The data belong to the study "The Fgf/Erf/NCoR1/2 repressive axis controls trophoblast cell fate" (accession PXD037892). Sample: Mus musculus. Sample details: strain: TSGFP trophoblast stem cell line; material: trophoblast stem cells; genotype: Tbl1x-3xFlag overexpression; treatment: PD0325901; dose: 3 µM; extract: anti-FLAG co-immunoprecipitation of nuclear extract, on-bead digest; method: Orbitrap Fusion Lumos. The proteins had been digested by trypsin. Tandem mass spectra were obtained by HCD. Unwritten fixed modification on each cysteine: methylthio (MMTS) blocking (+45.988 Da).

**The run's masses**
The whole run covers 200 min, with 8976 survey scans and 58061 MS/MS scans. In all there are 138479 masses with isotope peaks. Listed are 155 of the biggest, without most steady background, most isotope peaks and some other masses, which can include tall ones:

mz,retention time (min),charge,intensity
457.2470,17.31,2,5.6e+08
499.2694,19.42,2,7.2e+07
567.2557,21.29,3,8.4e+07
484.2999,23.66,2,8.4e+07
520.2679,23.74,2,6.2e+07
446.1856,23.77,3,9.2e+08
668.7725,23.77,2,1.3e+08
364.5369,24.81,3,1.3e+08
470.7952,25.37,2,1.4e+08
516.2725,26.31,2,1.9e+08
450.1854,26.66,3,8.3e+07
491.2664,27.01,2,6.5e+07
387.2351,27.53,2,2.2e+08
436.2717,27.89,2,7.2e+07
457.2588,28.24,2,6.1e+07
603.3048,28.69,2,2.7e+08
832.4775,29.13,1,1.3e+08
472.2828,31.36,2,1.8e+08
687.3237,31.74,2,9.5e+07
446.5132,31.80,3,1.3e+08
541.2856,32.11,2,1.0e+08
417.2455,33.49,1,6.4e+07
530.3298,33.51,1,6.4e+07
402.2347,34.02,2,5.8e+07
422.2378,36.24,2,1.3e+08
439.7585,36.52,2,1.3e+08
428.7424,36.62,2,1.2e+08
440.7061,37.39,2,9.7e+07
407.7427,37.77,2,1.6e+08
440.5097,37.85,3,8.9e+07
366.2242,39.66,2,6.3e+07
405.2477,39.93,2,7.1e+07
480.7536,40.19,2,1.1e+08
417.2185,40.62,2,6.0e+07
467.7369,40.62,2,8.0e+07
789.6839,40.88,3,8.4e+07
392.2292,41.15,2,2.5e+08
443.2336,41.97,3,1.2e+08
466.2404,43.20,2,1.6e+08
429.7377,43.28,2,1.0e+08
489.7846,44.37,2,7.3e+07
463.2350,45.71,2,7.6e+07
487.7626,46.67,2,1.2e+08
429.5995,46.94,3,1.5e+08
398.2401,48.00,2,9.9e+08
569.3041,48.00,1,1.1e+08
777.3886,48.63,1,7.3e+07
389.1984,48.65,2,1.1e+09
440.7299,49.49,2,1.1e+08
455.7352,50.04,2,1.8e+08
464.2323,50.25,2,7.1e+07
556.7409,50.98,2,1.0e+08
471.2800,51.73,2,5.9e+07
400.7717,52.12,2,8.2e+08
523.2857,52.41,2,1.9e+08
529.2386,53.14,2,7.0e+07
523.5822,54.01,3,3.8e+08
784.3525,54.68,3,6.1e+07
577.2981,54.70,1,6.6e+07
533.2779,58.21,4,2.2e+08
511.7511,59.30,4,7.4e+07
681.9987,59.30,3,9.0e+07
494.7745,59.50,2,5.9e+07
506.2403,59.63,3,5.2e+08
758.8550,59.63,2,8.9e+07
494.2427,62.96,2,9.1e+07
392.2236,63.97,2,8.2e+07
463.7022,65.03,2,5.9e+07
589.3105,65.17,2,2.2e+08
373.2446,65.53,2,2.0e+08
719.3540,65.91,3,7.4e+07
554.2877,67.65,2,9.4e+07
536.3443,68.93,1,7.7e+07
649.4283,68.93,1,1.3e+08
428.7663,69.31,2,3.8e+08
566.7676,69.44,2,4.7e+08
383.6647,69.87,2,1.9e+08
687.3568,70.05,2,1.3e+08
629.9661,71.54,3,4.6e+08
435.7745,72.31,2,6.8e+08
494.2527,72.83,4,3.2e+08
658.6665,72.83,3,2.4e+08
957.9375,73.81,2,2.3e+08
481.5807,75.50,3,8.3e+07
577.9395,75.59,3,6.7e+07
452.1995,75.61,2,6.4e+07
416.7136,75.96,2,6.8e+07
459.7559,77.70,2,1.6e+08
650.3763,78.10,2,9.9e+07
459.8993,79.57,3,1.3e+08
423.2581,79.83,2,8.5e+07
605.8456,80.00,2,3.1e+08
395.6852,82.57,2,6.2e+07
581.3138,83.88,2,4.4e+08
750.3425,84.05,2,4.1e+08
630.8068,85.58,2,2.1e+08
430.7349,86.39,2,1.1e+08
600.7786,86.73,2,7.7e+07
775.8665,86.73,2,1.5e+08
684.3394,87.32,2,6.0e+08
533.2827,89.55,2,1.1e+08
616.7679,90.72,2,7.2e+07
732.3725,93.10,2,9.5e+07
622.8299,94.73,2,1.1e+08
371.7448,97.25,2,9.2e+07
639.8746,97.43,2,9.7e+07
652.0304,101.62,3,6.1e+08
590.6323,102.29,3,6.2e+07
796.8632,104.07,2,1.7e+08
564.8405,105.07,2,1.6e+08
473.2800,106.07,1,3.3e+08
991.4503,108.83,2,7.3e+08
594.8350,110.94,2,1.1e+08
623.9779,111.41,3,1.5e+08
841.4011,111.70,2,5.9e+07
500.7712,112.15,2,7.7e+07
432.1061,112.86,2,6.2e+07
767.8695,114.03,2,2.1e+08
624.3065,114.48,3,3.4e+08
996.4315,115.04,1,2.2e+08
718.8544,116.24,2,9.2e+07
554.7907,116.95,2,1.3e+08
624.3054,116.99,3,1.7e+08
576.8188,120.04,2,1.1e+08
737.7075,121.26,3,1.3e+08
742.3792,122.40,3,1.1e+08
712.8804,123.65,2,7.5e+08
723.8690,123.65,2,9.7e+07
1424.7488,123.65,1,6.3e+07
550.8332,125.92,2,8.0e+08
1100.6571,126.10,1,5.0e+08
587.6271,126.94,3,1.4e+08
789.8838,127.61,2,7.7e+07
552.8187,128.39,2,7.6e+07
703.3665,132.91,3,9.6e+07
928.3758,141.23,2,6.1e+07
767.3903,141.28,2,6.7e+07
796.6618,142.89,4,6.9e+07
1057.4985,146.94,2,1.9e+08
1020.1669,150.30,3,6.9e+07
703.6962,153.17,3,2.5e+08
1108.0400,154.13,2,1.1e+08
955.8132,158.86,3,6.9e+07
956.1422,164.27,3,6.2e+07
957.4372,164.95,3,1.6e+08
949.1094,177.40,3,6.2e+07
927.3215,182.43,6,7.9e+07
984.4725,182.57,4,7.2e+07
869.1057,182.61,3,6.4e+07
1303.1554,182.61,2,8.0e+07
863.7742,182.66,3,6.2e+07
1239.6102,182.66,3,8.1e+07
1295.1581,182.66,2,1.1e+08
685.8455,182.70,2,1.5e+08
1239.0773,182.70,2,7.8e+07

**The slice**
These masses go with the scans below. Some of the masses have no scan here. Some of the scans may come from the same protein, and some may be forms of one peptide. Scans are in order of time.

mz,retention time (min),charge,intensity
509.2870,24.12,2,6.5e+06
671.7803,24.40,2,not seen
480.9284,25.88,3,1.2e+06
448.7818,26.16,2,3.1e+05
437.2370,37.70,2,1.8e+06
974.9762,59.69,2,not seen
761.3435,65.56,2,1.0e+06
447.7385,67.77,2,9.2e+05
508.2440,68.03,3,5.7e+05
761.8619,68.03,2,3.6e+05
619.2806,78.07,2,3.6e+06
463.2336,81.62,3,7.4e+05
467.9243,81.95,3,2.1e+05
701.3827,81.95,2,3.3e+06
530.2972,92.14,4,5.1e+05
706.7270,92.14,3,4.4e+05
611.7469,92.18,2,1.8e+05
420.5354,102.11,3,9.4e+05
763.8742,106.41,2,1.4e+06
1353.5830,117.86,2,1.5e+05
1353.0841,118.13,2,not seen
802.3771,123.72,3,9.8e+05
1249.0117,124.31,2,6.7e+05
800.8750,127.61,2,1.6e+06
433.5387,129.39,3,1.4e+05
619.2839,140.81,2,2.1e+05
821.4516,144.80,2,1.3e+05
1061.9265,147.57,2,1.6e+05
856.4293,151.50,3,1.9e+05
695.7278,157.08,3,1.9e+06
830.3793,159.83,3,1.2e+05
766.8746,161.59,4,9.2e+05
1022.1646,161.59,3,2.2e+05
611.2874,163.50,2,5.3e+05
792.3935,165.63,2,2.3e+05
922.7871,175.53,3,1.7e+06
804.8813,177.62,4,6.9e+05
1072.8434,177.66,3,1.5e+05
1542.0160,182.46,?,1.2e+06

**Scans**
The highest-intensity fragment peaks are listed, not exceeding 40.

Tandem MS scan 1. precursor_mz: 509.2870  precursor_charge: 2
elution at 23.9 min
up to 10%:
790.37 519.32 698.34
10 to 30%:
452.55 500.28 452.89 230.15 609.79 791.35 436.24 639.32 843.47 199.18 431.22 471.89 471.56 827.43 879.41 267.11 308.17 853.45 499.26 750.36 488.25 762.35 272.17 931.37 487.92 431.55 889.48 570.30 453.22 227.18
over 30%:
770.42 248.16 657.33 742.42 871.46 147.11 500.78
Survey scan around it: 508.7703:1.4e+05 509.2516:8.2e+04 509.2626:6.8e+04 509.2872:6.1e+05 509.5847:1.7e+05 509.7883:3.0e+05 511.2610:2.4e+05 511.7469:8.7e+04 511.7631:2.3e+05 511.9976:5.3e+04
Ranking:
1) NRVEASITK, firm, 99%
Protein: Complement C4-B (C4b, P01029) (or a close relative)
Peaks accounted for: 147.11 [y1] | 230.15 [y2-18] | 248.16 [y2] | 436.24 [b8^2] | 499.26 [b4] | 500.28 [p-18^2] | 500.78 [p-17^2] | 519.32 [y5] | 570.30 [b5] | 639.32 [b6-18] | 657.33 [b6] | 742.42 [a7] | 770.42 [b7] | 843.47 [a8] | 853.45 [b8-18] | 871.46 [b8]

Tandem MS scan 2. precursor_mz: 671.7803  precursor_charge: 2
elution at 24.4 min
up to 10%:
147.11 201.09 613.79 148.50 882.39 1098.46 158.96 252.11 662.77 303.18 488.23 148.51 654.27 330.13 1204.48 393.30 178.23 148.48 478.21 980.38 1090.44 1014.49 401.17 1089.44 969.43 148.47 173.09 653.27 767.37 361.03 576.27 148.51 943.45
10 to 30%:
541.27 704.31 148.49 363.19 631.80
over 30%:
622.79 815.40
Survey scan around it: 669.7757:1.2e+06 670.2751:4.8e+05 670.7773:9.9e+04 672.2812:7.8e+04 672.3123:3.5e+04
Ranking:
1) RESVS[+79.9663]PEDSEK, good, 85%
2) RES[+79.9663]VSPEDSEK, speculative, 10%
Protein: Replication factor C subunit 1 (Rfc1, P35601)
Fragments explained for the first candidate: 147.11 [y1] | 363.19 [y3] | 478.21 [y4] | 541.27 [b5-98] | 622.79 [p-98^2] | 662.77 [p-18^2] | 704.31 [y6] | 767.37 [b7-98] | 882.39 [b8-98] | 969.43 [b9-98] | 980.38 [b8] | 1098.46 [b10-98]

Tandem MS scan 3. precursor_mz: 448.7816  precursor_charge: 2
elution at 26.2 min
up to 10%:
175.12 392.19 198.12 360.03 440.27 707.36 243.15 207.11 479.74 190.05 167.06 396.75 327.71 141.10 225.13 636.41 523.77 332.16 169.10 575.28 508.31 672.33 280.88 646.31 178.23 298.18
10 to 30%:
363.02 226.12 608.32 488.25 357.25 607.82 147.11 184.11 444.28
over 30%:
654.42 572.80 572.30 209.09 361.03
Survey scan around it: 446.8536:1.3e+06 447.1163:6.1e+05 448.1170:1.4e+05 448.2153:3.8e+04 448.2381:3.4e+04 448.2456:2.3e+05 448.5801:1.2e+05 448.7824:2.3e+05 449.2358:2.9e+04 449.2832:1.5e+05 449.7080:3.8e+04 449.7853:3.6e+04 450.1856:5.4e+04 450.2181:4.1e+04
Ranking:
1) NKPLSPIK, good, 95%
Protein: Replication factor C subunit 1 (Rfc1, P35601)
Peaks accounted for: 147.11 [y1] | 225.13 [b2-18] | 226.12 [b2-17] | 243.15 [b2] | 298.18 [int. PLS] | 327.71 [y6^2] | 357.25 [y3] | 440.27 [p-17^2] | 444.28 [y4] | 508.31 [int. PLSPI] | 636.41 [y6-18] | 654.42 [y6]

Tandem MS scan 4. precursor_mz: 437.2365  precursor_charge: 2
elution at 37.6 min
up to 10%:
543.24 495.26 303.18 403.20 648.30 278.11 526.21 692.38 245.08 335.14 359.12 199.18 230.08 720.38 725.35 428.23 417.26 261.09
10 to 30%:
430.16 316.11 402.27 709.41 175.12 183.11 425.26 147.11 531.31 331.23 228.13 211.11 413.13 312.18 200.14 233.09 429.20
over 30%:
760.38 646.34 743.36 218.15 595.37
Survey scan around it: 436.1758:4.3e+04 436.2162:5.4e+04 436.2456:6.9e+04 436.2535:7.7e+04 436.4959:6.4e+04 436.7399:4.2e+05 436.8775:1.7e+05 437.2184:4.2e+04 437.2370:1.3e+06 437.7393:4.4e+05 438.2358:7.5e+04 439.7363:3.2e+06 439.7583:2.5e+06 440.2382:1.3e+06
Ranking:
1) LNDEAIAK, firm, 99%
Protein: Replication factor C subunit 1 (Rfc1, P35601)
Peaks accounted for: 147.11 [y1] | 200.14 [a2] | 211.11 [b2-17] | 218.15 [y2] | 228.13 [b2] | 230.08 [int. ND] | 245.08 [int. DE] | 316.11 [int. DEA] | 331.23 [y3] | 359.12 [int. NDE] | 402.27 [y4] | 428.23 [p-18^2] | 429.20 [int. DEAI] | 430.16 [int. NDEA] | 526.21 [b5-17] | 531.31 [y5] | 543.24 [b5] | 646.34 [y6] | 743.36 [y7-17] | 760.38 [y7]
Probably mixed in: YNGLIHR, 2+, precursor 436.74. Ions: 175.12 [y1] | 278.11 [b2] | 312.18 [y2] | 335.14 [b3] | 425.26 [y3] | 595.37 [y5] | 709.41 [y6]

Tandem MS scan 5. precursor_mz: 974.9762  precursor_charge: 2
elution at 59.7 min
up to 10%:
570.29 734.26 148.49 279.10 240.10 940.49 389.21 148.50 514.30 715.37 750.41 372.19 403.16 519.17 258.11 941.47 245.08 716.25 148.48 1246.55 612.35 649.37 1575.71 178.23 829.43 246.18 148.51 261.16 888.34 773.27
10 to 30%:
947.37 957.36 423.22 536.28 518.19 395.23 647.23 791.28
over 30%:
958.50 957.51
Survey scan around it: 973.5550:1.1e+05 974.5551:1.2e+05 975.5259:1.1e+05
Ranking:
1) RIINDSDSESEETVQVK, good, 90%
Protein: a variant or close relative of Replication factor C subunit 1 (Rfc1, P35601)
Peaks accounted for: 246.18 [y2] | 612.35 [b5] | 1246.55 [b11] | 1575.71 [b14]

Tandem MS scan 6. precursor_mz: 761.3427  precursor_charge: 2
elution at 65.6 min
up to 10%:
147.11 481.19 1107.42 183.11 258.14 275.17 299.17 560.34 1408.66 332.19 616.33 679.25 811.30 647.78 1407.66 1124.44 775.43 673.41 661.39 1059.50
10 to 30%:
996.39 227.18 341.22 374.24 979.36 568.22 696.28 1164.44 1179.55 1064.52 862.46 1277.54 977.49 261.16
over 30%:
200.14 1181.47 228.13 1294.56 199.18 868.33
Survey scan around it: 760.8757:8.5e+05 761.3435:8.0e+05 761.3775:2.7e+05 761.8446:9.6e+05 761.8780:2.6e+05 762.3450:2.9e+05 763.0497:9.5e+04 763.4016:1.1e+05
Ranking:
1) NIIGQQGDQSCANK, firm, 99%
Protein: Replication factor C subunit 1 (Rfc1, P35601)
Peaks accounted for: 147.11 [y1] | 200.14 [a2] | 228.13 [b2] | 261.16 [y2] | 299.17 [int. IGQ] | 332.19 [y3] | 341.22 [b3] | 481.19 [y4] | 568.22 [y5] | 647.78 [y12^2] | 679.25 [y6-17] | 696.28 [y6] | 811.30 [y7] | 868.33 [y8] | 979.36 [y9-17] | 996.39 [y9] | 1107.42 [y10-17] | 1124.44 [y10] | 1164.44 [y11-17] | 1181.47 [y11] | 1294.56 [y12]
Probably mixed in: ILDDSDSNTSVVQK, 2+, precursor 760.88. Ions: 227.18 [b2] | 275.17 [y2] | 374.24 [y3] | 560.34 [y5] | 661.39 [y6] | 775.43 [y7] | 862.46 [y8] | 977.49 [y9] | 1064.52 [y10] | 1179.55 [y11] | 1407.66 [y13]

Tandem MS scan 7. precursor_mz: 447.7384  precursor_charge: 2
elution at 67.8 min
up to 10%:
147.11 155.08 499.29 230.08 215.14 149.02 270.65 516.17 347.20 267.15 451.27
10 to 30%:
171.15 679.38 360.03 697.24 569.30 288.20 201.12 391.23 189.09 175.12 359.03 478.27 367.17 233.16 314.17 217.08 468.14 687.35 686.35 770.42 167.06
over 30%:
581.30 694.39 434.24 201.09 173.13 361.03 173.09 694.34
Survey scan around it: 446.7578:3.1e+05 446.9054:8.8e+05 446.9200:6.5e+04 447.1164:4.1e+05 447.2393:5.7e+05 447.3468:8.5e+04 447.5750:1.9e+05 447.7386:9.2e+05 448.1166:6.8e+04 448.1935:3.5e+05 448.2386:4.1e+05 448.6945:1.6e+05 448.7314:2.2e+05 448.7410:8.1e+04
Ranking:
1) AELFSTAR, firm, 99%
Protein: Replication factor C subunit 1 (Rfc1, P35601)
Peaks accounted for: 173.09 [a2] | 175.12 [y1] | 189.09 [int. ST] | 201.09 [b2] | 314.17 [b3] | 347.20 [y3] | 434.24 [y4] | 581.30 [y5] | 694.39 [y6]

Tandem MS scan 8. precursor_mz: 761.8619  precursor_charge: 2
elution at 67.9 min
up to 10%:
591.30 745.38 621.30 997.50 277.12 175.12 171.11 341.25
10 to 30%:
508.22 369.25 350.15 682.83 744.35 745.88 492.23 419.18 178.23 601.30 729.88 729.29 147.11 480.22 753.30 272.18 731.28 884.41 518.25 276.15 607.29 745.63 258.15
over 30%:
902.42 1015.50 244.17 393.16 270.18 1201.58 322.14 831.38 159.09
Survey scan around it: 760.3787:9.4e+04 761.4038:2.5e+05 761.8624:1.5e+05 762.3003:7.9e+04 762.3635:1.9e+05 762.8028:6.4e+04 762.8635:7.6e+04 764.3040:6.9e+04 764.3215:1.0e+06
Ranking:
1) SAYWIASHTTEEK, firm, 99%
Protein: Complement C4-B (C4b, P01029) (or a close relative)
Peaks accounted for: 147.11 [y1] | 159.09 [Imm-W] | 258.15 [y2-18] | 276.15 [y2] | 322.14 [b3] | 350.15 [int. YW] | 480.22 [a4] | 508.22 [b4] | 601.30 [y10^2] | 607.29 [y5] | 621.30 [b5] | 682.83 [y11^2] | 744.35 [y6] | 831.38 [y7] | 884.41 [y8-18] | 902.42 [y8] | 997.50 [y9-18] | 1015.50 [y9] | 1201.58 [y10]

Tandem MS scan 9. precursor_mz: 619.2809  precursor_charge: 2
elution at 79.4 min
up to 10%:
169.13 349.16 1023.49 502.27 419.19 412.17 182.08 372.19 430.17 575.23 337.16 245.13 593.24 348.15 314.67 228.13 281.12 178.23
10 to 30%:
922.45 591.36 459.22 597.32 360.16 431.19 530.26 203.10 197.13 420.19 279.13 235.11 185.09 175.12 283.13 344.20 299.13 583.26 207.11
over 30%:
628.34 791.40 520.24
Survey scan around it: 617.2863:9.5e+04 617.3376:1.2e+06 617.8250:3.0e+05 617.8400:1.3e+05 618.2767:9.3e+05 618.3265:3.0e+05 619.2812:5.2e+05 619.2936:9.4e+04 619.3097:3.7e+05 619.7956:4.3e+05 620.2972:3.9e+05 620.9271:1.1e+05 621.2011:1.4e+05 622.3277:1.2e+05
Ranking: no reliable match

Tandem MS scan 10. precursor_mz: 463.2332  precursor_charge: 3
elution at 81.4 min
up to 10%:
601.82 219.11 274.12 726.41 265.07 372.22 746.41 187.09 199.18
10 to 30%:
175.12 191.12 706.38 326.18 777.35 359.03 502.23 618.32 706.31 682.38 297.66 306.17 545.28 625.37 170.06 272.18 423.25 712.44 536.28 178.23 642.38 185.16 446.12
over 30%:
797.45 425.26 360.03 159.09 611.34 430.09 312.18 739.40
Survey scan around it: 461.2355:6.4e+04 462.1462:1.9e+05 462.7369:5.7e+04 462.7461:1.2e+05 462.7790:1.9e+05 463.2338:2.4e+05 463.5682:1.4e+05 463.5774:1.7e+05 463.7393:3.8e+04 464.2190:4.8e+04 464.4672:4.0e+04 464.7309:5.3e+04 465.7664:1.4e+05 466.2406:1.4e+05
Ranking:
1) KNDGSFGAWLHR, firm, 99%
Protein: Complement C4-B (C4b, P01029)
Peaks accounted for: 159.09 [Imm-W] | 175.12 [y1] | 297.66 [y4-17^2] | 306.17 [y4^2] | 312.18 [y2] | 425.26 [y3] | 502.23 [b5] | 611.34 [y4] | 682.38 [y5] | 706.31 [b7] | 739.40 [y6] | 777.35 [b8]

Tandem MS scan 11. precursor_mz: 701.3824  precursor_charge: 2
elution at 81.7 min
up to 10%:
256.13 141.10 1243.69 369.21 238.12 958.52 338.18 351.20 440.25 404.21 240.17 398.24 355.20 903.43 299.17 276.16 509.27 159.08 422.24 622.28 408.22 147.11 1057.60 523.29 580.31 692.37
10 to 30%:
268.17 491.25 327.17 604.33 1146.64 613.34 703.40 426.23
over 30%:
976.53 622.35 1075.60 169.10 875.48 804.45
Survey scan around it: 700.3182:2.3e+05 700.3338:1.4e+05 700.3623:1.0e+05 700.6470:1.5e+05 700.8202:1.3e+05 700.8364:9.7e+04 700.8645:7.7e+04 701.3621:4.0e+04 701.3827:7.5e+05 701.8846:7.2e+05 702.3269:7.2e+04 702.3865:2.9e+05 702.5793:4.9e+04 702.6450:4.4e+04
Ranking:
1) ASPAVTATVLSQEK, firm, 99%
Protein: Nuclear receptor co-repressor 2 (Ncor2, D3Z2J5)
Peaks accounted for: 141.10 [int. PA-28] | 147.11 [y1] | 159.08 [b2] | 169.10 [int. PA] | 238.12 [b3-18] | 256.13 [b3] | 268.17 [int. PAV] | 276.16 [y2] | 299.17 [a4] | 327.17 [b4] | 355.20 [int. SPAV] | 369.21 [int. PAVT] | 398.24 [a5] | 404.21 [y3] | 408.22 [b5-18] | 426.23 [b5] | 440.25 [int. PAVTA] | 491.25 [y4] | 509.27 [b6-18] | 580.31 [b7-18] | 604.33 [y5] | 613.34 [y12-18^2] | 622.35 [y12^2] | 692.37 [p-18^2] | 703.40 [y6] | 804.45 [y7] | 875.48 [y8] | 958.52 [y9-18] | 976.53 [y9] | 1057.60 [y10-18] | 1075.60 [y10] | 1146.64 [y11] | 1243.69 [y12]

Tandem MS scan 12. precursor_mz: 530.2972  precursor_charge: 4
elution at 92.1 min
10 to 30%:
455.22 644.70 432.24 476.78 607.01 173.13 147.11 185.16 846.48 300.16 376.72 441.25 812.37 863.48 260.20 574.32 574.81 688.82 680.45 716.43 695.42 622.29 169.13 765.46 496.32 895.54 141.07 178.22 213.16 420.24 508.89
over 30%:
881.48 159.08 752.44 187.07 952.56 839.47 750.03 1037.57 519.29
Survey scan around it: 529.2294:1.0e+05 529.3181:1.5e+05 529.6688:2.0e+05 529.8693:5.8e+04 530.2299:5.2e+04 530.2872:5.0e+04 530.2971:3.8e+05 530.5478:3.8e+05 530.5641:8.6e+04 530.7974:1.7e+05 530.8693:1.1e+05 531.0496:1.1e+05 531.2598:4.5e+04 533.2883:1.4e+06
Ranking:
1) DALVRPLTSQGVEGAQHVIK, firm, 99%
Protein: Replication factor C subunit 1 (Rfc1, P35601)
Peaks accounted for: 147.11 [y1] | 159.08 [a2] | 185.16 [int. LV-28] | 187.07 [b2] | 213.16 [int. LV] | 260.20 [y2] | 300.16 [b3] | 376.72 [y7^2] | 432.24 [y8-18^2] | 441.25 [y8^2] | 496.32 [y4] | 519.29 [y10^2] | 574.32 [y11-18^2] | 574.81 [y11-17^2] | 607.01 [y17^3] | 644.70 [y18^3] | 695.42 [y6] | 752.44 [y7] | 765.46 [b7] | 863.48 [y8-18] | 881.48 [y8] | 1037.57 [y10]

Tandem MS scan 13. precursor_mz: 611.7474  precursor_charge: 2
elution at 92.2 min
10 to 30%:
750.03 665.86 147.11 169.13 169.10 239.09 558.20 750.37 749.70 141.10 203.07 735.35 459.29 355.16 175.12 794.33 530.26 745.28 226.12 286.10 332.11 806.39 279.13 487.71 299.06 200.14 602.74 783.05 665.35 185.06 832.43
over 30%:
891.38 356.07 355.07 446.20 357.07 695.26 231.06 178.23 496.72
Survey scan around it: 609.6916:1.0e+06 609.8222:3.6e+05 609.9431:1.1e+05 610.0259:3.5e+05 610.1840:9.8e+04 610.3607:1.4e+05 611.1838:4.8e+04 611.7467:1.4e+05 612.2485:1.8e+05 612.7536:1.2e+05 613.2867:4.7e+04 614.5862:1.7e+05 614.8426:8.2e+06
Ranking:
1) DDTPVHFCDK, firm, 99%
Protein: E3 ubiquitin-protein ligase Hakai (Cbll1, Q9JIY2)
Peaks accounted for: 147.11 [y1] | 203.07 [a2] | 231.06 [b2] | 332.11 [b3] | 446.20 [y7^2] | 487.71 [y8-18^2] | 496.72 [y8^2] | 558.20 [y4] | 602.74 [p-18^2] | 695.26 [y5] | 745.28 [int. PVHFCD] | 794.33 [y6] | 891.38 [y7]

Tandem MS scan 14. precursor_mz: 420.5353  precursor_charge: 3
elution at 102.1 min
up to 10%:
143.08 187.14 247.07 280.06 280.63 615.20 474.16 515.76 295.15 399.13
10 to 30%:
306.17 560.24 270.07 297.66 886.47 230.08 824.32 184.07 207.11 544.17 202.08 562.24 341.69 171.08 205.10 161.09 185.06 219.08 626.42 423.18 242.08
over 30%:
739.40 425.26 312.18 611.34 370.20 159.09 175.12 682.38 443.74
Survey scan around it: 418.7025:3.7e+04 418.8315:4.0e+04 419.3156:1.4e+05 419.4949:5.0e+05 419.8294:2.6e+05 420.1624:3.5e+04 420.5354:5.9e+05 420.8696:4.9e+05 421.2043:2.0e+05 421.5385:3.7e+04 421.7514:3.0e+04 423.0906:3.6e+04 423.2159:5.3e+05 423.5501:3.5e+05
Relative to scan 10, this peptide measures about 128.09 Da lighter. The peaks in common include that scan's y1, y2, y3, y4, y4^2, y5 and y6.
Ranking:
1) NDGSFGAWLHR, firm, 99%
Protein: Complement C4-B (C4b, P01029)
Peaks accounted for: 159.09 [Imm-W] | 175.12 [y1] | 202.08 [a2] | 205.10 [int. FG] | 230.08 [b2] | 270.07 [b3-17] | 295.15 [y2-17] | 297.66 [y4-17^2] | 306.17 [y4^2] | 312.18 [y2] | 341.69 [y5^2] | 370.20 [y6^2] | 425.26 [y3] | 443.74 [y7^2] | 515.76 [y9^2] | 611.34 [y4] | 682.38 [y5] | 739.40 [y6] | 886.47 [y7]

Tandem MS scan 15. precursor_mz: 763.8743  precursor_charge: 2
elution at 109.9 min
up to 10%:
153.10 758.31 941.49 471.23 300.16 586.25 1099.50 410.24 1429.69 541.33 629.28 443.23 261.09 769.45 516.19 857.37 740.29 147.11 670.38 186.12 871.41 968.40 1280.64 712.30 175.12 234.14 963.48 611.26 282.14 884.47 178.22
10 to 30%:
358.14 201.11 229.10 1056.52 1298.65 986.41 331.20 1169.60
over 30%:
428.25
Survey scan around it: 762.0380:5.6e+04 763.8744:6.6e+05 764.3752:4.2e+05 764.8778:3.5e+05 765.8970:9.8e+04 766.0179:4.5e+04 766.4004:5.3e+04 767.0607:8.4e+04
Ranking: no reliable match

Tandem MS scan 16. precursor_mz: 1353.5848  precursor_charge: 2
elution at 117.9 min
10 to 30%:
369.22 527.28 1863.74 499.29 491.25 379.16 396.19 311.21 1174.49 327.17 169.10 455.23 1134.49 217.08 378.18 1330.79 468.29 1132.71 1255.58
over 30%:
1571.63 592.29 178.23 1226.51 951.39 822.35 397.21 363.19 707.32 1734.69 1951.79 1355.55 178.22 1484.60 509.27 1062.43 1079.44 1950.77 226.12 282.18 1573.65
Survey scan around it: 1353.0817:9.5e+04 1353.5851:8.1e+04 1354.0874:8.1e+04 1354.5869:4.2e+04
Ranking:
1) LSTGPALDSEYSEEFQEDDTQSEK at M+1, firm, 99%
Protein: Replication factor C subunit 1 (Rfc1, P35601)
Peaks accounted for: 169.10 [int. PA] | 217.08 [int. SE] | 226.12 [int. GPA] | 282.18 [int. PAL] | 327.17 [int. TGPA] | 363.19 [y3] | 397.21 [int. PALD] | 491.25 [y4] | 499.29 [a6] | 509.27 [b6-18] | 527.28 [b6] | 592.29 [y5] | 707.32 [y6] | 822.35 [y7] | 951.39 [y8] | 1062.43 [y9-17] | 1079.44 [y9] | 1226.51 [y10] | 1355.55 [y11] | 1484.60 [y12] | 1571.63 [y13] | 1734.69 [y14] | 1863.74 [y15] | 1950.77 [y16]

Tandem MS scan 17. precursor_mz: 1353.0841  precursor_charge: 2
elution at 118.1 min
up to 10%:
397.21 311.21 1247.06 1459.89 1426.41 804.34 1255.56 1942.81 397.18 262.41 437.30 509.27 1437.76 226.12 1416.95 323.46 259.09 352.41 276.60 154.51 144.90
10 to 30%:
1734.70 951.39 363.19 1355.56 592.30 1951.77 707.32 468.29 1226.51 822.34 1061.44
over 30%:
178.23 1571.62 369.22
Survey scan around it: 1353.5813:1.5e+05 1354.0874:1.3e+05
Ranking:
1) LSTGPALDSEYSEEFQEDDTQSEK, good, 90%
Protein: Replication factor C subunit 1 (Rfc1, P35601)
Peaks accounted for: 226.12 [int. GPA] | 259.09 [int. EE] | 363.19 [y3] | 397.21 [int. PALD] | 509.27 [b6-18] | 592.30 [y5] | 707.32 [y6] | 804.34 [y7-18] | 822.34 [y7] | 951.39 [y8] | 1061.44 [y9-18] | 1226.51 [y10] | 1355.56 [y11] | 1571.62 [y13] | 1734.70 [y14]

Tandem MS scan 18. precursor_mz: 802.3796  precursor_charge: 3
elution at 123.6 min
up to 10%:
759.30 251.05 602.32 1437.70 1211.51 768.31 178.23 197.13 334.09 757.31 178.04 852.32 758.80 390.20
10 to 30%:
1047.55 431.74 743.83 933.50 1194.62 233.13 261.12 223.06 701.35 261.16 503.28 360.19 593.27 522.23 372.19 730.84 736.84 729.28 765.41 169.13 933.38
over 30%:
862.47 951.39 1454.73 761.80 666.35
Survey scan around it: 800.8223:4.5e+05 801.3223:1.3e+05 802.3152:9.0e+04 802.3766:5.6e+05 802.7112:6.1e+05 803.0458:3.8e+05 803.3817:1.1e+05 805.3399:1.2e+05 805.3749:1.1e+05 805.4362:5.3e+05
Ranking:
1) CTTEENKVPYFNAPVYLENK, firm, 99%
Protein: H/ACA ribonucleoprotein complex subunit 1 (Gar1, Q9CY66)
Peaks accounted for: 169.13 [int. VP-28] | 197.13 [int. VP] | 223.06 [a2] | 233.13 [int. PY-28] | 251.05 [b2] | 261.12 [int. PY] | 261.16 [y2] | 334.09 [b3-18] | 360.19 [int. VPY] | 372.19 [y3-18] | 390.20 [y3] | 431.74 [y7^2] | 503.28 [y4] | 522.23 [int. PYFN] | 593.27 [int. PYFNA] | 666.35 [y5] | 765.41 [y6] | 852.32 [b7] | 862.47 [y7] | 933.38 [b8-18] | 933.50 [y8] | 951.39 [b8] | 1047.55 [y9] | 1194.62 [y10] | 1211.51 [b10] | 1437.70 [y12-17] | 1454.73 [y12]

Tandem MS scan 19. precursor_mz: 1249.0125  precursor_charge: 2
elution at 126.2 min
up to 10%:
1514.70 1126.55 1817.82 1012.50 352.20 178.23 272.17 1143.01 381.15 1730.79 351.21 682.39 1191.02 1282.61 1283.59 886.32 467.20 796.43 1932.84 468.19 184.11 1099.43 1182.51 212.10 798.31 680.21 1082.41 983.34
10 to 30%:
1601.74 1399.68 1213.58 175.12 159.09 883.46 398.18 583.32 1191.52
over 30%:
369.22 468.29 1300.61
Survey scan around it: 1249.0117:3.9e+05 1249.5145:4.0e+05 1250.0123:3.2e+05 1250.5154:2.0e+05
Ranking: no peptide assigned

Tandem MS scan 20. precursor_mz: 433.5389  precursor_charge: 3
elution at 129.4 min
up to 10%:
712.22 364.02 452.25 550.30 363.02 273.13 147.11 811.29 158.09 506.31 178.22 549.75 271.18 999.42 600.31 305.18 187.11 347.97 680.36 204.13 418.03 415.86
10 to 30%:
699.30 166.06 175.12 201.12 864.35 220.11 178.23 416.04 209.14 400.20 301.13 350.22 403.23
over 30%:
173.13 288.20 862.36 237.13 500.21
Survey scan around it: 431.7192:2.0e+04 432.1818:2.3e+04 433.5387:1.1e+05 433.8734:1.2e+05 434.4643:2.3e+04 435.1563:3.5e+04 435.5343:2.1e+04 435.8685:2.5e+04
Ranking:
1) SLVHYCFDLR, firm, 99%
Protein: Replication factor C subunit 1 (Rfc1, P35601)
Peaks accounted for: 158.09 [y1-17] | 173.13 [a2] | 175.12 [y1] | 201.12 [b2] | 209.14 [int. VH-28] | 237.13 [int. VH] | 271.18 [y2-17] | 273.13 [int. HY-28] | 288.20 [y2] | 301.13 [int. HY] | 350.22 [int. LVH] | 400.20 [int. VHY] | 403.23 [y3] | 500.21 [y7^2] | 549.75 [y8^2] | 550.30 [y4] | 600.31 [b5] | 699.30 [y5] | 862.36 [y6] | 999.42 [y7]

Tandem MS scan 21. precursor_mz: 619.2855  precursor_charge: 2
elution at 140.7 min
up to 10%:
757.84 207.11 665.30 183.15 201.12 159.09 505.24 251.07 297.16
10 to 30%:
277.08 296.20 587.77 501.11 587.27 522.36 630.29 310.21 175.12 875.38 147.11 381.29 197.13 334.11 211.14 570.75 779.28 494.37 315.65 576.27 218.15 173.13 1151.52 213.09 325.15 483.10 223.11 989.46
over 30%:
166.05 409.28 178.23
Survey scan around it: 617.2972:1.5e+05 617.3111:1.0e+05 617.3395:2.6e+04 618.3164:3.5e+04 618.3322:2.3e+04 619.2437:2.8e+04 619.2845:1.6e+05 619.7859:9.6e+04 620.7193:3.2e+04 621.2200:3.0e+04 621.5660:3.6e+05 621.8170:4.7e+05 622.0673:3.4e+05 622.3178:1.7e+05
Ranking:
1) LPVVISQCGEM[+15.9949], firm, 99%
Protein: Peptidyl-prolyl cis-trans isomerase (Q3UWH9)
Peaks accounted for: 166.05 [y1] | 173.13 [int. IS-28] | 183.15 [a2] | 197.13 [int. PV] | 201.12 [int. IS] | 211.14 [b2] | 277.08 [y2-18] | 296.20 [int. PVV] | 310.21 [b3] | 334.11 [y3-18] | 381.29 [a4] | 409.28 [b4] | 483.10 [y4-18] | 494.37 [a5] | 501.11 [y4] | 522.36 [b5]

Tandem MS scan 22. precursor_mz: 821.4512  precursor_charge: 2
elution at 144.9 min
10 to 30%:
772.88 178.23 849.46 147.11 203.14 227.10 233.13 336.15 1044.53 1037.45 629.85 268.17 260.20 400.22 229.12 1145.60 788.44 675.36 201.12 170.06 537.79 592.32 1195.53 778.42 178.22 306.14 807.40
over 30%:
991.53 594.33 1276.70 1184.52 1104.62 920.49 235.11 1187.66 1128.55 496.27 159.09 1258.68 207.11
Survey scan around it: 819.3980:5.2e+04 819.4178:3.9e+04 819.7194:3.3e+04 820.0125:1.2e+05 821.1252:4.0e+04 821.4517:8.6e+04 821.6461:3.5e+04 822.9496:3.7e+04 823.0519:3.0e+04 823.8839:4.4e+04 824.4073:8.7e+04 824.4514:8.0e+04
Ranking:
1) ASAGLLGAHAAAITAYAL, good, 90%
Protein: Complement C4-B (C4b, P01029) (or a close relative)
Peaks accounted for: 203.14 [y2] | 207.11 [int. AY-28] | 235.11 [int. AY] | 306.14 [int. AYA] | 336.15 [int. TAY] | 400.22 [b5] | 496.27 [b12^2] | 594.33 [b14-18^2] | 629.85 [b15-18^2] | 778.42 [b9] | 849.46 [b10] | 920.49 [b11] | 991.53 [b12] | 1104.62 [b13] | 1187.66 [b14-18] | 1258.68 [b15-18] | 1276.70 [b15]

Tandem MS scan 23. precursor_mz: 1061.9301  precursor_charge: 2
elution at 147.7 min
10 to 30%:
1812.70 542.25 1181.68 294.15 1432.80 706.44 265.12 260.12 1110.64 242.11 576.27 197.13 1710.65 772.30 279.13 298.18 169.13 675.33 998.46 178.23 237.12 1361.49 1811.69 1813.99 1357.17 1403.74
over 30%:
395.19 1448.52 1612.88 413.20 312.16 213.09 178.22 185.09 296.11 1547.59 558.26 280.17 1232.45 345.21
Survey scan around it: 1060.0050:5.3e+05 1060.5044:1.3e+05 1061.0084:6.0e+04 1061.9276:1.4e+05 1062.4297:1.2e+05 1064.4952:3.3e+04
Ranking:
1) DPVTYVSETDEDDDFVCK, firm, 99%
Protein: Replication factor C subunit 1 (Rfc1, P35601)
Peaks accounted for: 169.13 [int. PV-28] | 185.09 [a2] | 197.13 [int. PV] | 213.09 [b2] | 237.12 [int. TY-28] | 265.12 [int. TY] | 280.17 [int. PVT-18] | 294.15 [b3-18] | 296.11 [y2] | 298.18 [int. PVT] | 312.16 [b3] | 395.19 [b4-18] | 413.20 [b4] | 542.25 [y4] | 558.26 [b5-18] | 576.27 [b5] | 675.33 [b6] | 772.30 [y6] | 1232.45 [y10] | 1361.49 [y11] | 1448.52 [y12] | 1547.59 [y13] | 1710.65 [y14] | 1811.69 [y15] | 1812.70 [y15 13C]

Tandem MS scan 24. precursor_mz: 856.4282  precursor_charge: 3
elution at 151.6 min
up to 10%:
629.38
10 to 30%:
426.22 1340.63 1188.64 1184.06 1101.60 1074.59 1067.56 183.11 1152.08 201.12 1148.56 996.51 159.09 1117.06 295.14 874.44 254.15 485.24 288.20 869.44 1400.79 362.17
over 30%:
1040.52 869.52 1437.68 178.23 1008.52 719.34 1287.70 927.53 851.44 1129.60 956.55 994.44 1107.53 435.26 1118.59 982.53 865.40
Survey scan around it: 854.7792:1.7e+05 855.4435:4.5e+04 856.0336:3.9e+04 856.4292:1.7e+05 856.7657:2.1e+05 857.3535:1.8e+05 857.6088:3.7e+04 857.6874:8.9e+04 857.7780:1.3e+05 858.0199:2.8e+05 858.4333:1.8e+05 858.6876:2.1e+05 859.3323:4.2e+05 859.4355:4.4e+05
Ranking:
1) VTASEPLETM[+15.9949]GSEGALSPGGVASLLR and a sodium ion in place of a proton (+21.982 Da), position not fixed by the fragments, speculative, 35%
Protein: Complement C4-B (C4b, P01029), if the peptide is right
Peaks accounted for: 183.11 [b2-18] | 201.12 [b2] | 254.15 [b3-18] | 288.20 [y2] | 435.26 [y9^2] | 869.52 [y9] | 956.55 [y10] | 1008.52 [y21-64^2] | 1040.52 [y21^2] | 1148.56 [y23^2] | 1152.08 [y24-64^2] | 1184.06 [y24^2]

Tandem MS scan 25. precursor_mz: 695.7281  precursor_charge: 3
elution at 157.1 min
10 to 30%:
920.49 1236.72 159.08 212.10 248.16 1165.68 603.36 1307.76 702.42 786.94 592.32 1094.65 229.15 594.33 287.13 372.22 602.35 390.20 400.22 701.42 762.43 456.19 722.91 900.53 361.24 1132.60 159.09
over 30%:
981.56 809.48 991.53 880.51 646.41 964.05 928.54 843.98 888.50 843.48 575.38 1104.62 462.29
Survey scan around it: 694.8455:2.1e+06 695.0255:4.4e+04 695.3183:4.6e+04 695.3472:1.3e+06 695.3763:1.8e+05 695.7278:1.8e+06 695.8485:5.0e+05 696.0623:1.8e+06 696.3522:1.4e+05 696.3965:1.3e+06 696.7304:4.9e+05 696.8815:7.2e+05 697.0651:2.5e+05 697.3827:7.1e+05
Compared with scan 22, this peptide measures about 443.27 Da heavier. Recurring here: scan 22's b5, b11, b12 and b13. Moved by the same mass: that scan's y2 to 646.41 (y6 here).
Ranking:
1) ASAGLLGAHAAAITAYALTLTK, firm, 99%
Protein: Complement C4-B (C4b, P01029) (or a close relative)
Peaks accounted for: 159.08 [b2] | 212.10 [b3-18] | 248.16 [y2] | 287.13 [b4] | 361.24 [y3] | 372.22 [a5] | 400.22 [b5] | 462.29 [y4] | 575.38 [y5] | 594.33 [b14-18^2] | 646.41 [y6] | 722.91 [y14^2] | 786.94 [y16^2] | 809.48 [y7] | 843.48 [y17^2] | 843.98 [y17^2 13C] | 880.51 [y8] | 920.49 [b11] | 928.54 [y19^2] | 964.05 [y20^2] | 981.56 [y9] | 991.53 [b12] | 1094.65 [y10] | 1104.62 [b13] | 1165.68 [y11] | 1236.72 [y12] | 1307.76 [y13]

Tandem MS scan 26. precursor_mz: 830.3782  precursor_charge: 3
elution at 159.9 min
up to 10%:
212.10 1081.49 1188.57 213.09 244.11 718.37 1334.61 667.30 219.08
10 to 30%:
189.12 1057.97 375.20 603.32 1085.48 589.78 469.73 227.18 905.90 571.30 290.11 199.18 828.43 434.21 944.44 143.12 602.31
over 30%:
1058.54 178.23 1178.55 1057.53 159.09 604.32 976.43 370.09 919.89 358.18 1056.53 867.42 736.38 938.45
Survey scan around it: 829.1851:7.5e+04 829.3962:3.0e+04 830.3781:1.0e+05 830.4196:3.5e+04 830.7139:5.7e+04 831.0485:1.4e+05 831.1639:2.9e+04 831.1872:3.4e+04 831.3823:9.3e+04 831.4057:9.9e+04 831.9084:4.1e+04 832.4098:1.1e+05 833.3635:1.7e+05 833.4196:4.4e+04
Ranking:
1) NVAHNSLMAM[+15.9949]AEETGEHLYWGL, good, 90%
Protein: Complement C4-B (C4b, P01029)
Peaks accounted for: 159.09 [Imm-W] | 189.12 [y2] | 375.20 [y3] | 434.21 [b8^2] | 469.73 [b9^2] | 667.30 [y11^2] | 718.37 [b7-18] | 736.38 [b7] | 867.42 [b8] | 919.89 [b17^2] | 938.45 [b9] | 976.43 [b18^2] | 1057.97 [b19^2] | 1085.48 [b10]

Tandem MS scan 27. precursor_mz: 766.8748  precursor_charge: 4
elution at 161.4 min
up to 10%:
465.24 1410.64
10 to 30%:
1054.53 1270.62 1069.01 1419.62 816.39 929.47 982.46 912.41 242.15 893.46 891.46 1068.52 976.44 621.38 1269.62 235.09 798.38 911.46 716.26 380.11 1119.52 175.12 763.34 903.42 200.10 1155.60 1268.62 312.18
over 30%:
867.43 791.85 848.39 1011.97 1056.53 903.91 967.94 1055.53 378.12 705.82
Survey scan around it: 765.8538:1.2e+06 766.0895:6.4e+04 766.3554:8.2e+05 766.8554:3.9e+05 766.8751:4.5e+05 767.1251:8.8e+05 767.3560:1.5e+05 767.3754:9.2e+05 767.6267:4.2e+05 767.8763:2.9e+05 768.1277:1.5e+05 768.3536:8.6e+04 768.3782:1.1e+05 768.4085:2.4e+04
Ranking:
1) LQETASWLLAQQLGDGSFHDPCPVIHR, firm, 99%
Protein: Complement C4-B (C4b, P01029) (or a close relative)
Peaks accounted for: 175.12 [y1] | 200.10 [int. AQ] | 242.15 [b2] | 312.18 [y2] | 621.38 [y5] | 705.82 [y12^2] | 763.34 [y13^2] | 791.85 [y14^2] | 798.38 [b7-18] | 816.39 [b7] | 848.39 [y15^2] | 867.43 [y7] | 903.42 [y16-18^2] | 903.91 [y16-17^2] | 911.46 [b8-18] | 912.41 [y16^2] | 929.47 [b8] | 967.94 [y17-17^2] | 976.44 [y17^2] | 982.46 [y8] | 1011.97 [y18^2] | 1119.52 [y9] | 1410.64 [y12]
Probably mixed in: ICDVYNSVMDVVK, 2+, precursor 765.86. Ions: 378.12 [b3] | 891.46 [y8] | 1054.53 [y9] | 1268.62 [y11]

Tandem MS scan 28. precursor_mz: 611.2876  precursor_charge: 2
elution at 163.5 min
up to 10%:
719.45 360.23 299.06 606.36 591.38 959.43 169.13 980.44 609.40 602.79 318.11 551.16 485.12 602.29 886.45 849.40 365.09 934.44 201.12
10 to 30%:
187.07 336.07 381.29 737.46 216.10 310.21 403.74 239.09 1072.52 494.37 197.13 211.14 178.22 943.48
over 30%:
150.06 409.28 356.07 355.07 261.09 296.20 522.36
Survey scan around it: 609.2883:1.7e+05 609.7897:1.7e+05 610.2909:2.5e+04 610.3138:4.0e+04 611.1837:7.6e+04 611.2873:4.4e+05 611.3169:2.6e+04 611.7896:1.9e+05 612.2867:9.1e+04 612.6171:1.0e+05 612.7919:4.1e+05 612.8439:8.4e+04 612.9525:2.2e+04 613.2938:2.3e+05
Compared with scan 21, this peptide measures about 16.00 Da lighter. Shared peaks include scan 21's b2, b3, b4 and b5. Shifted by that mass: scan 21's y1 to 150.06, y4 to 485.12.
Ranking:
1) LPVVISQCGEM, firm, 98%
Protein: Peptidyl-prolyl cis-trans isomerase (Q3UWH9)
Peaks accounted for: 150.06 [y1] | 169.13 [int. PV-28] | 187.07 [int. GE] | 197.13 [int. PV] | 201.12 [int. IS] | 211.14 [b2] | 216.10 [int. SQ] | 261.09 [y2-18] | 296.20 [int. PVV] | 310.21 [b3] | 318.11 [y3-18] | 336.07 [int. CGE] | 365.09 [int. SQC] | 381.29 [a4] | 409.28 [b4] | 485.12 [y4] | 494.37 [a5] | 522.36 [b5] | 591.38 [b6-18] | 609.40 [b6] | 719.45 [b7-18] | 737.46 [b7] | 886.45 [b8] | 943.48 [b9] | 1072.52 [b10]

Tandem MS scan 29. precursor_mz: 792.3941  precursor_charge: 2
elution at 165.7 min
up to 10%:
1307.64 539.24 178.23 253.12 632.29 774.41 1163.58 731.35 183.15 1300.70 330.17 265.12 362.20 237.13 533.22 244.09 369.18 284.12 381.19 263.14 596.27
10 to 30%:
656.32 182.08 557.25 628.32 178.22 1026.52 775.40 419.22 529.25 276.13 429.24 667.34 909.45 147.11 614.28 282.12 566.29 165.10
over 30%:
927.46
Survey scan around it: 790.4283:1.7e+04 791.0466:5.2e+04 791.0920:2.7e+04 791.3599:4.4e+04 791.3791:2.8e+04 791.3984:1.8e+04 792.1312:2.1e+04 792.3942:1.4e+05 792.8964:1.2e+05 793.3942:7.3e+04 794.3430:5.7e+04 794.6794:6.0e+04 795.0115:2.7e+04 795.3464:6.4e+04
Ranking:
1) STQDTVVTLDALSAY, good, 90%
Protein: Complement C4-B (C4b, P01029) (or a close relative)
Peaks accounted for: 182.08 [y1] | 253.12 [y2] | 533.22 [b5] | 614.28 [b6-18] | 632.29 [b6] | 731.35 [b7]

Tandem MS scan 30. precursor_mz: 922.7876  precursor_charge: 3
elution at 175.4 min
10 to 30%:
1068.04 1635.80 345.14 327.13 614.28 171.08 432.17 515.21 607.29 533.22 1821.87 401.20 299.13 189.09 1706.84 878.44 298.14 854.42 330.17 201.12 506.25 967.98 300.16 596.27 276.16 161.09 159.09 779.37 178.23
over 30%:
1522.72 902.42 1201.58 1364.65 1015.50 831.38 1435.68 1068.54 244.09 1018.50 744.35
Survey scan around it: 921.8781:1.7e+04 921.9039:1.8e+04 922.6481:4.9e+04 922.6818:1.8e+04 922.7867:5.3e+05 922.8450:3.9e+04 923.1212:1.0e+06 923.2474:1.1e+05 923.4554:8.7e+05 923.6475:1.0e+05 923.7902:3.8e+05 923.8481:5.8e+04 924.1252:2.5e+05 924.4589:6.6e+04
Against scan 29, the neutral mass is about 1182.57 Da heavier. Shared peaks include scan 29's b5. Moved by the same mass: scan 29's y1 to 1364.65 (y11 here), y2 to 1435.68 (y12 here).
Ranking:
1) STQDTVVTLDALSAYWIASHTTEEK, firm, 99%
Protein: Complement C4-B (C4b, P01029) (or a close relative)
Peaks accounted for: 159.09 [Imm-W] | 161.09 [a2] | 171.08 [b2-18] | 189.09 [b2] | 201.12 [int. TV] | 244.09 [int. QD] | 276.16 [y2] | 299.13 [b3-18] | 300.16 [int. LDA] | 327.13 [int. TQD-18] | 330.17 [int. TLD] | 345.14 [int. TQD] | 401.20 [int. TLDA] | 432.17 [b4] | 506.25 [y4] | 515.21 [b5-18] | 533.22 [b5] | 607.29 [y5] | 614.28 [b6-18] | 744.35 [y6] | 831.38 [y7] | 902.42 [y8] | 967.98 [y17^2] | 1015.50 [y9] | 1018.50 [y18^2] | 1068.04 [y19^2] | 1068.54 [y19^2 13C] | 1201.58 [y10] | 1364.65 [y11] | 1435.68 [y12] | 1522.72 [y13] | 1635.80 [y14] | 1706.84 [y15] | 1821.87 [y16]

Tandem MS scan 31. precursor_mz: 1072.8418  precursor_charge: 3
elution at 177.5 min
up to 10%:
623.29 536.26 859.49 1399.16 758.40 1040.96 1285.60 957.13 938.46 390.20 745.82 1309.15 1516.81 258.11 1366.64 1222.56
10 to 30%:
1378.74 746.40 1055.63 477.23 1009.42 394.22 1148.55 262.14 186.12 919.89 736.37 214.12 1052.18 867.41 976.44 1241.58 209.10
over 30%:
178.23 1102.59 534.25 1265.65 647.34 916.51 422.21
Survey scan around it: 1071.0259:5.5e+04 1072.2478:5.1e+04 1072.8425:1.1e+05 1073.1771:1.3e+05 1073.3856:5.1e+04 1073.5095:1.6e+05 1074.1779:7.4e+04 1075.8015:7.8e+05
Compared with scan 26, the neutral mass is about 727.39 Da heavier. Recurring here: that scan's b7, b8, b9, b17^2 and b18^2. Moved by the same mass: scan 26's y2 to 916.51 (y9 here), y3 to 1102.59 (y10 here).
Ranking:
1) NVAHNSLMAM[+15.9949]AEETGEHLYWGLVLGSQDK, firm, 98%
Protein: Complement C4-B (C4b, P01029)
Peaks accounted for: 186.12 [a2] | 209.10 [int. AH] | 214.12 [b2] | 262.14 [y2] | 390.20 [y3] | 394.22 [a4] | 422.21 [b4] | 477.23 [y4] | 534.25 [y5] | 536.26 [b5] | 623.29 [b6] | 647.34 [y6] | 736.37 [b7] | 746.40 [y7] | 758.40 [y13^2] | 859.49 [y8] | 867.41 [b8] | 916.51 [y9] | 919.89 [b17^2] | 938.46 [b9] | 976.44 [b18^2] | 1102.59 [y10] | 1265.65 [y11] | 1285.60 [b23^2] | 1378.74 [y12]

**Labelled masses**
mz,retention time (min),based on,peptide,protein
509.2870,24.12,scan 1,NRVEASITK,C4b (or a close relative)
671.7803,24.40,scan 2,RESVS[+79.9663]PEDSEK (site uncertain),Rfc1
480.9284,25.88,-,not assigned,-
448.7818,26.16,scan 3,NKPLSPIK,Rfc1
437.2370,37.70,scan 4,LNDEAIAK,Rfc1
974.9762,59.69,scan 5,RIINDSDSESEETVQVK,a variant or close relative of Rfc1
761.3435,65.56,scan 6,NIIGQQGDQSCANK,Rfc1
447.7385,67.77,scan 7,AELFSTAR,Rfc1
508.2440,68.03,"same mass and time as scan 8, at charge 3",SAYWIASHTTEEK,C4b (or a close relative)
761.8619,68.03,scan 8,SAYWIASHTTEEK,C4b (or a close relative)
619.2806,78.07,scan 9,not assigned,-
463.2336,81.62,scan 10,KNDGSFGAWLHR,C4b
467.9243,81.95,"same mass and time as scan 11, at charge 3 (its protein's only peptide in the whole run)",ASPAVTATVLSQEK,Ncor2 (rests on one peptide)
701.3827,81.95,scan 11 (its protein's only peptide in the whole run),ASPAVTATVLSQEK,Ncor2 (rests on one peptide)
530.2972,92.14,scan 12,DALVRPLTSQGVEGAQHVIK,Rfc1
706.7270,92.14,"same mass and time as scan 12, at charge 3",DALVRPLTSQGVEGAQHVIK,Rfc1
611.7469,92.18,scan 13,DDTPVHFCDK,Cbll1
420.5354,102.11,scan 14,NDGSFGAWLHR,C4b
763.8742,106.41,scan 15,not assigned,-
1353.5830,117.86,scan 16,LSTGPALDSEYSEEFQEDDTQSEK at M+1,Rfc1
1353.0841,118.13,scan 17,LSTGPALDSEYSEEFQEDDTQSEK,Rfc1
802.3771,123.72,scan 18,CTTEENKVPYFNAPVYLENK,Gar1
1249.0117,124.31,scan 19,not assigned,-
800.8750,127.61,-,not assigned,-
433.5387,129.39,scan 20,SLVHYCFDLR,Rfc1
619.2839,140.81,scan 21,LPVVISQCGEM[+15.9949],Peptidyl-prolyl cis-trans isomerase (Q3UWH9)
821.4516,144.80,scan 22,ASAGLLGAHAAAITAYAL,C4b (or a close relative)
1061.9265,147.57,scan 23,DPVTYVSETDEDDDFVCK,Rfc1
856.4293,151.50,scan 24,VTASEPLETM[+15.9949]GSEGALSPGGVASLLR with a sodium ion in place of a proton (+21.982 Da) (unlocalised) (only a guess),"C4b, if the peptide is right"
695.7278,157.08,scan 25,ASAGLLGAHAAAITAYALTLTK,C4b (or a close relative)
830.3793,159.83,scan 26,NVAHNSLMAM[+15.9949]AEETGEHLYWGL,C4b
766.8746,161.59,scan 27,LQETASWLLAQQLGDGSFHDPCPVIHR,C4b (or a close relative)
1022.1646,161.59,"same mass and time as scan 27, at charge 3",LQETASWLLAQQLGDGSFHDPCPVIHR,C4b (or a close relative)
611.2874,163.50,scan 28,LPVVISQCGEM,Peptidyl-prolyl cis-trans isomerase (Q3UWH9)
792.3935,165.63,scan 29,STQDTVVTLDALSAY,C4b (or a close relative)
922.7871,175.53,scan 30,STQDTVVTLDALSAYWIASHTTEEK,C4b (or a close relative)
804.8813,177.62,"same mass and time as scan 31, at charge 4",NVAHNSLMAM[+15.9949]AEETGEHLYWGLVLGSQDK,C4b
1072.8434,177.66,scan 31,NVAHNSLMAM[+15.9949]AEETGEHLYWGLVLGSQDK,C4b
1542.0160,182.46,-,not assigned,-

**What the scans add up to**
- Scans 1, 8, 10, 14, 22, 25, 26, 27, 29, 30 and 31: 11 peptides of Complement C4-B (C4b, P01029). These scans cover residues 1057-1068, 1096-1122, 1162-1170, 1179-1200, 1207-1235 and 1297-1321 of its 1738 residues. 7 of the peptides could also come from a close relative. Scan 24 may belong here too.
- Scans 2, 3, 4, 5, 6, 7, 12, 16, 17, 20 and 23: 10 peptides of Replication factor C subunit 1 (Rfc1, P35601) or of its close relatives.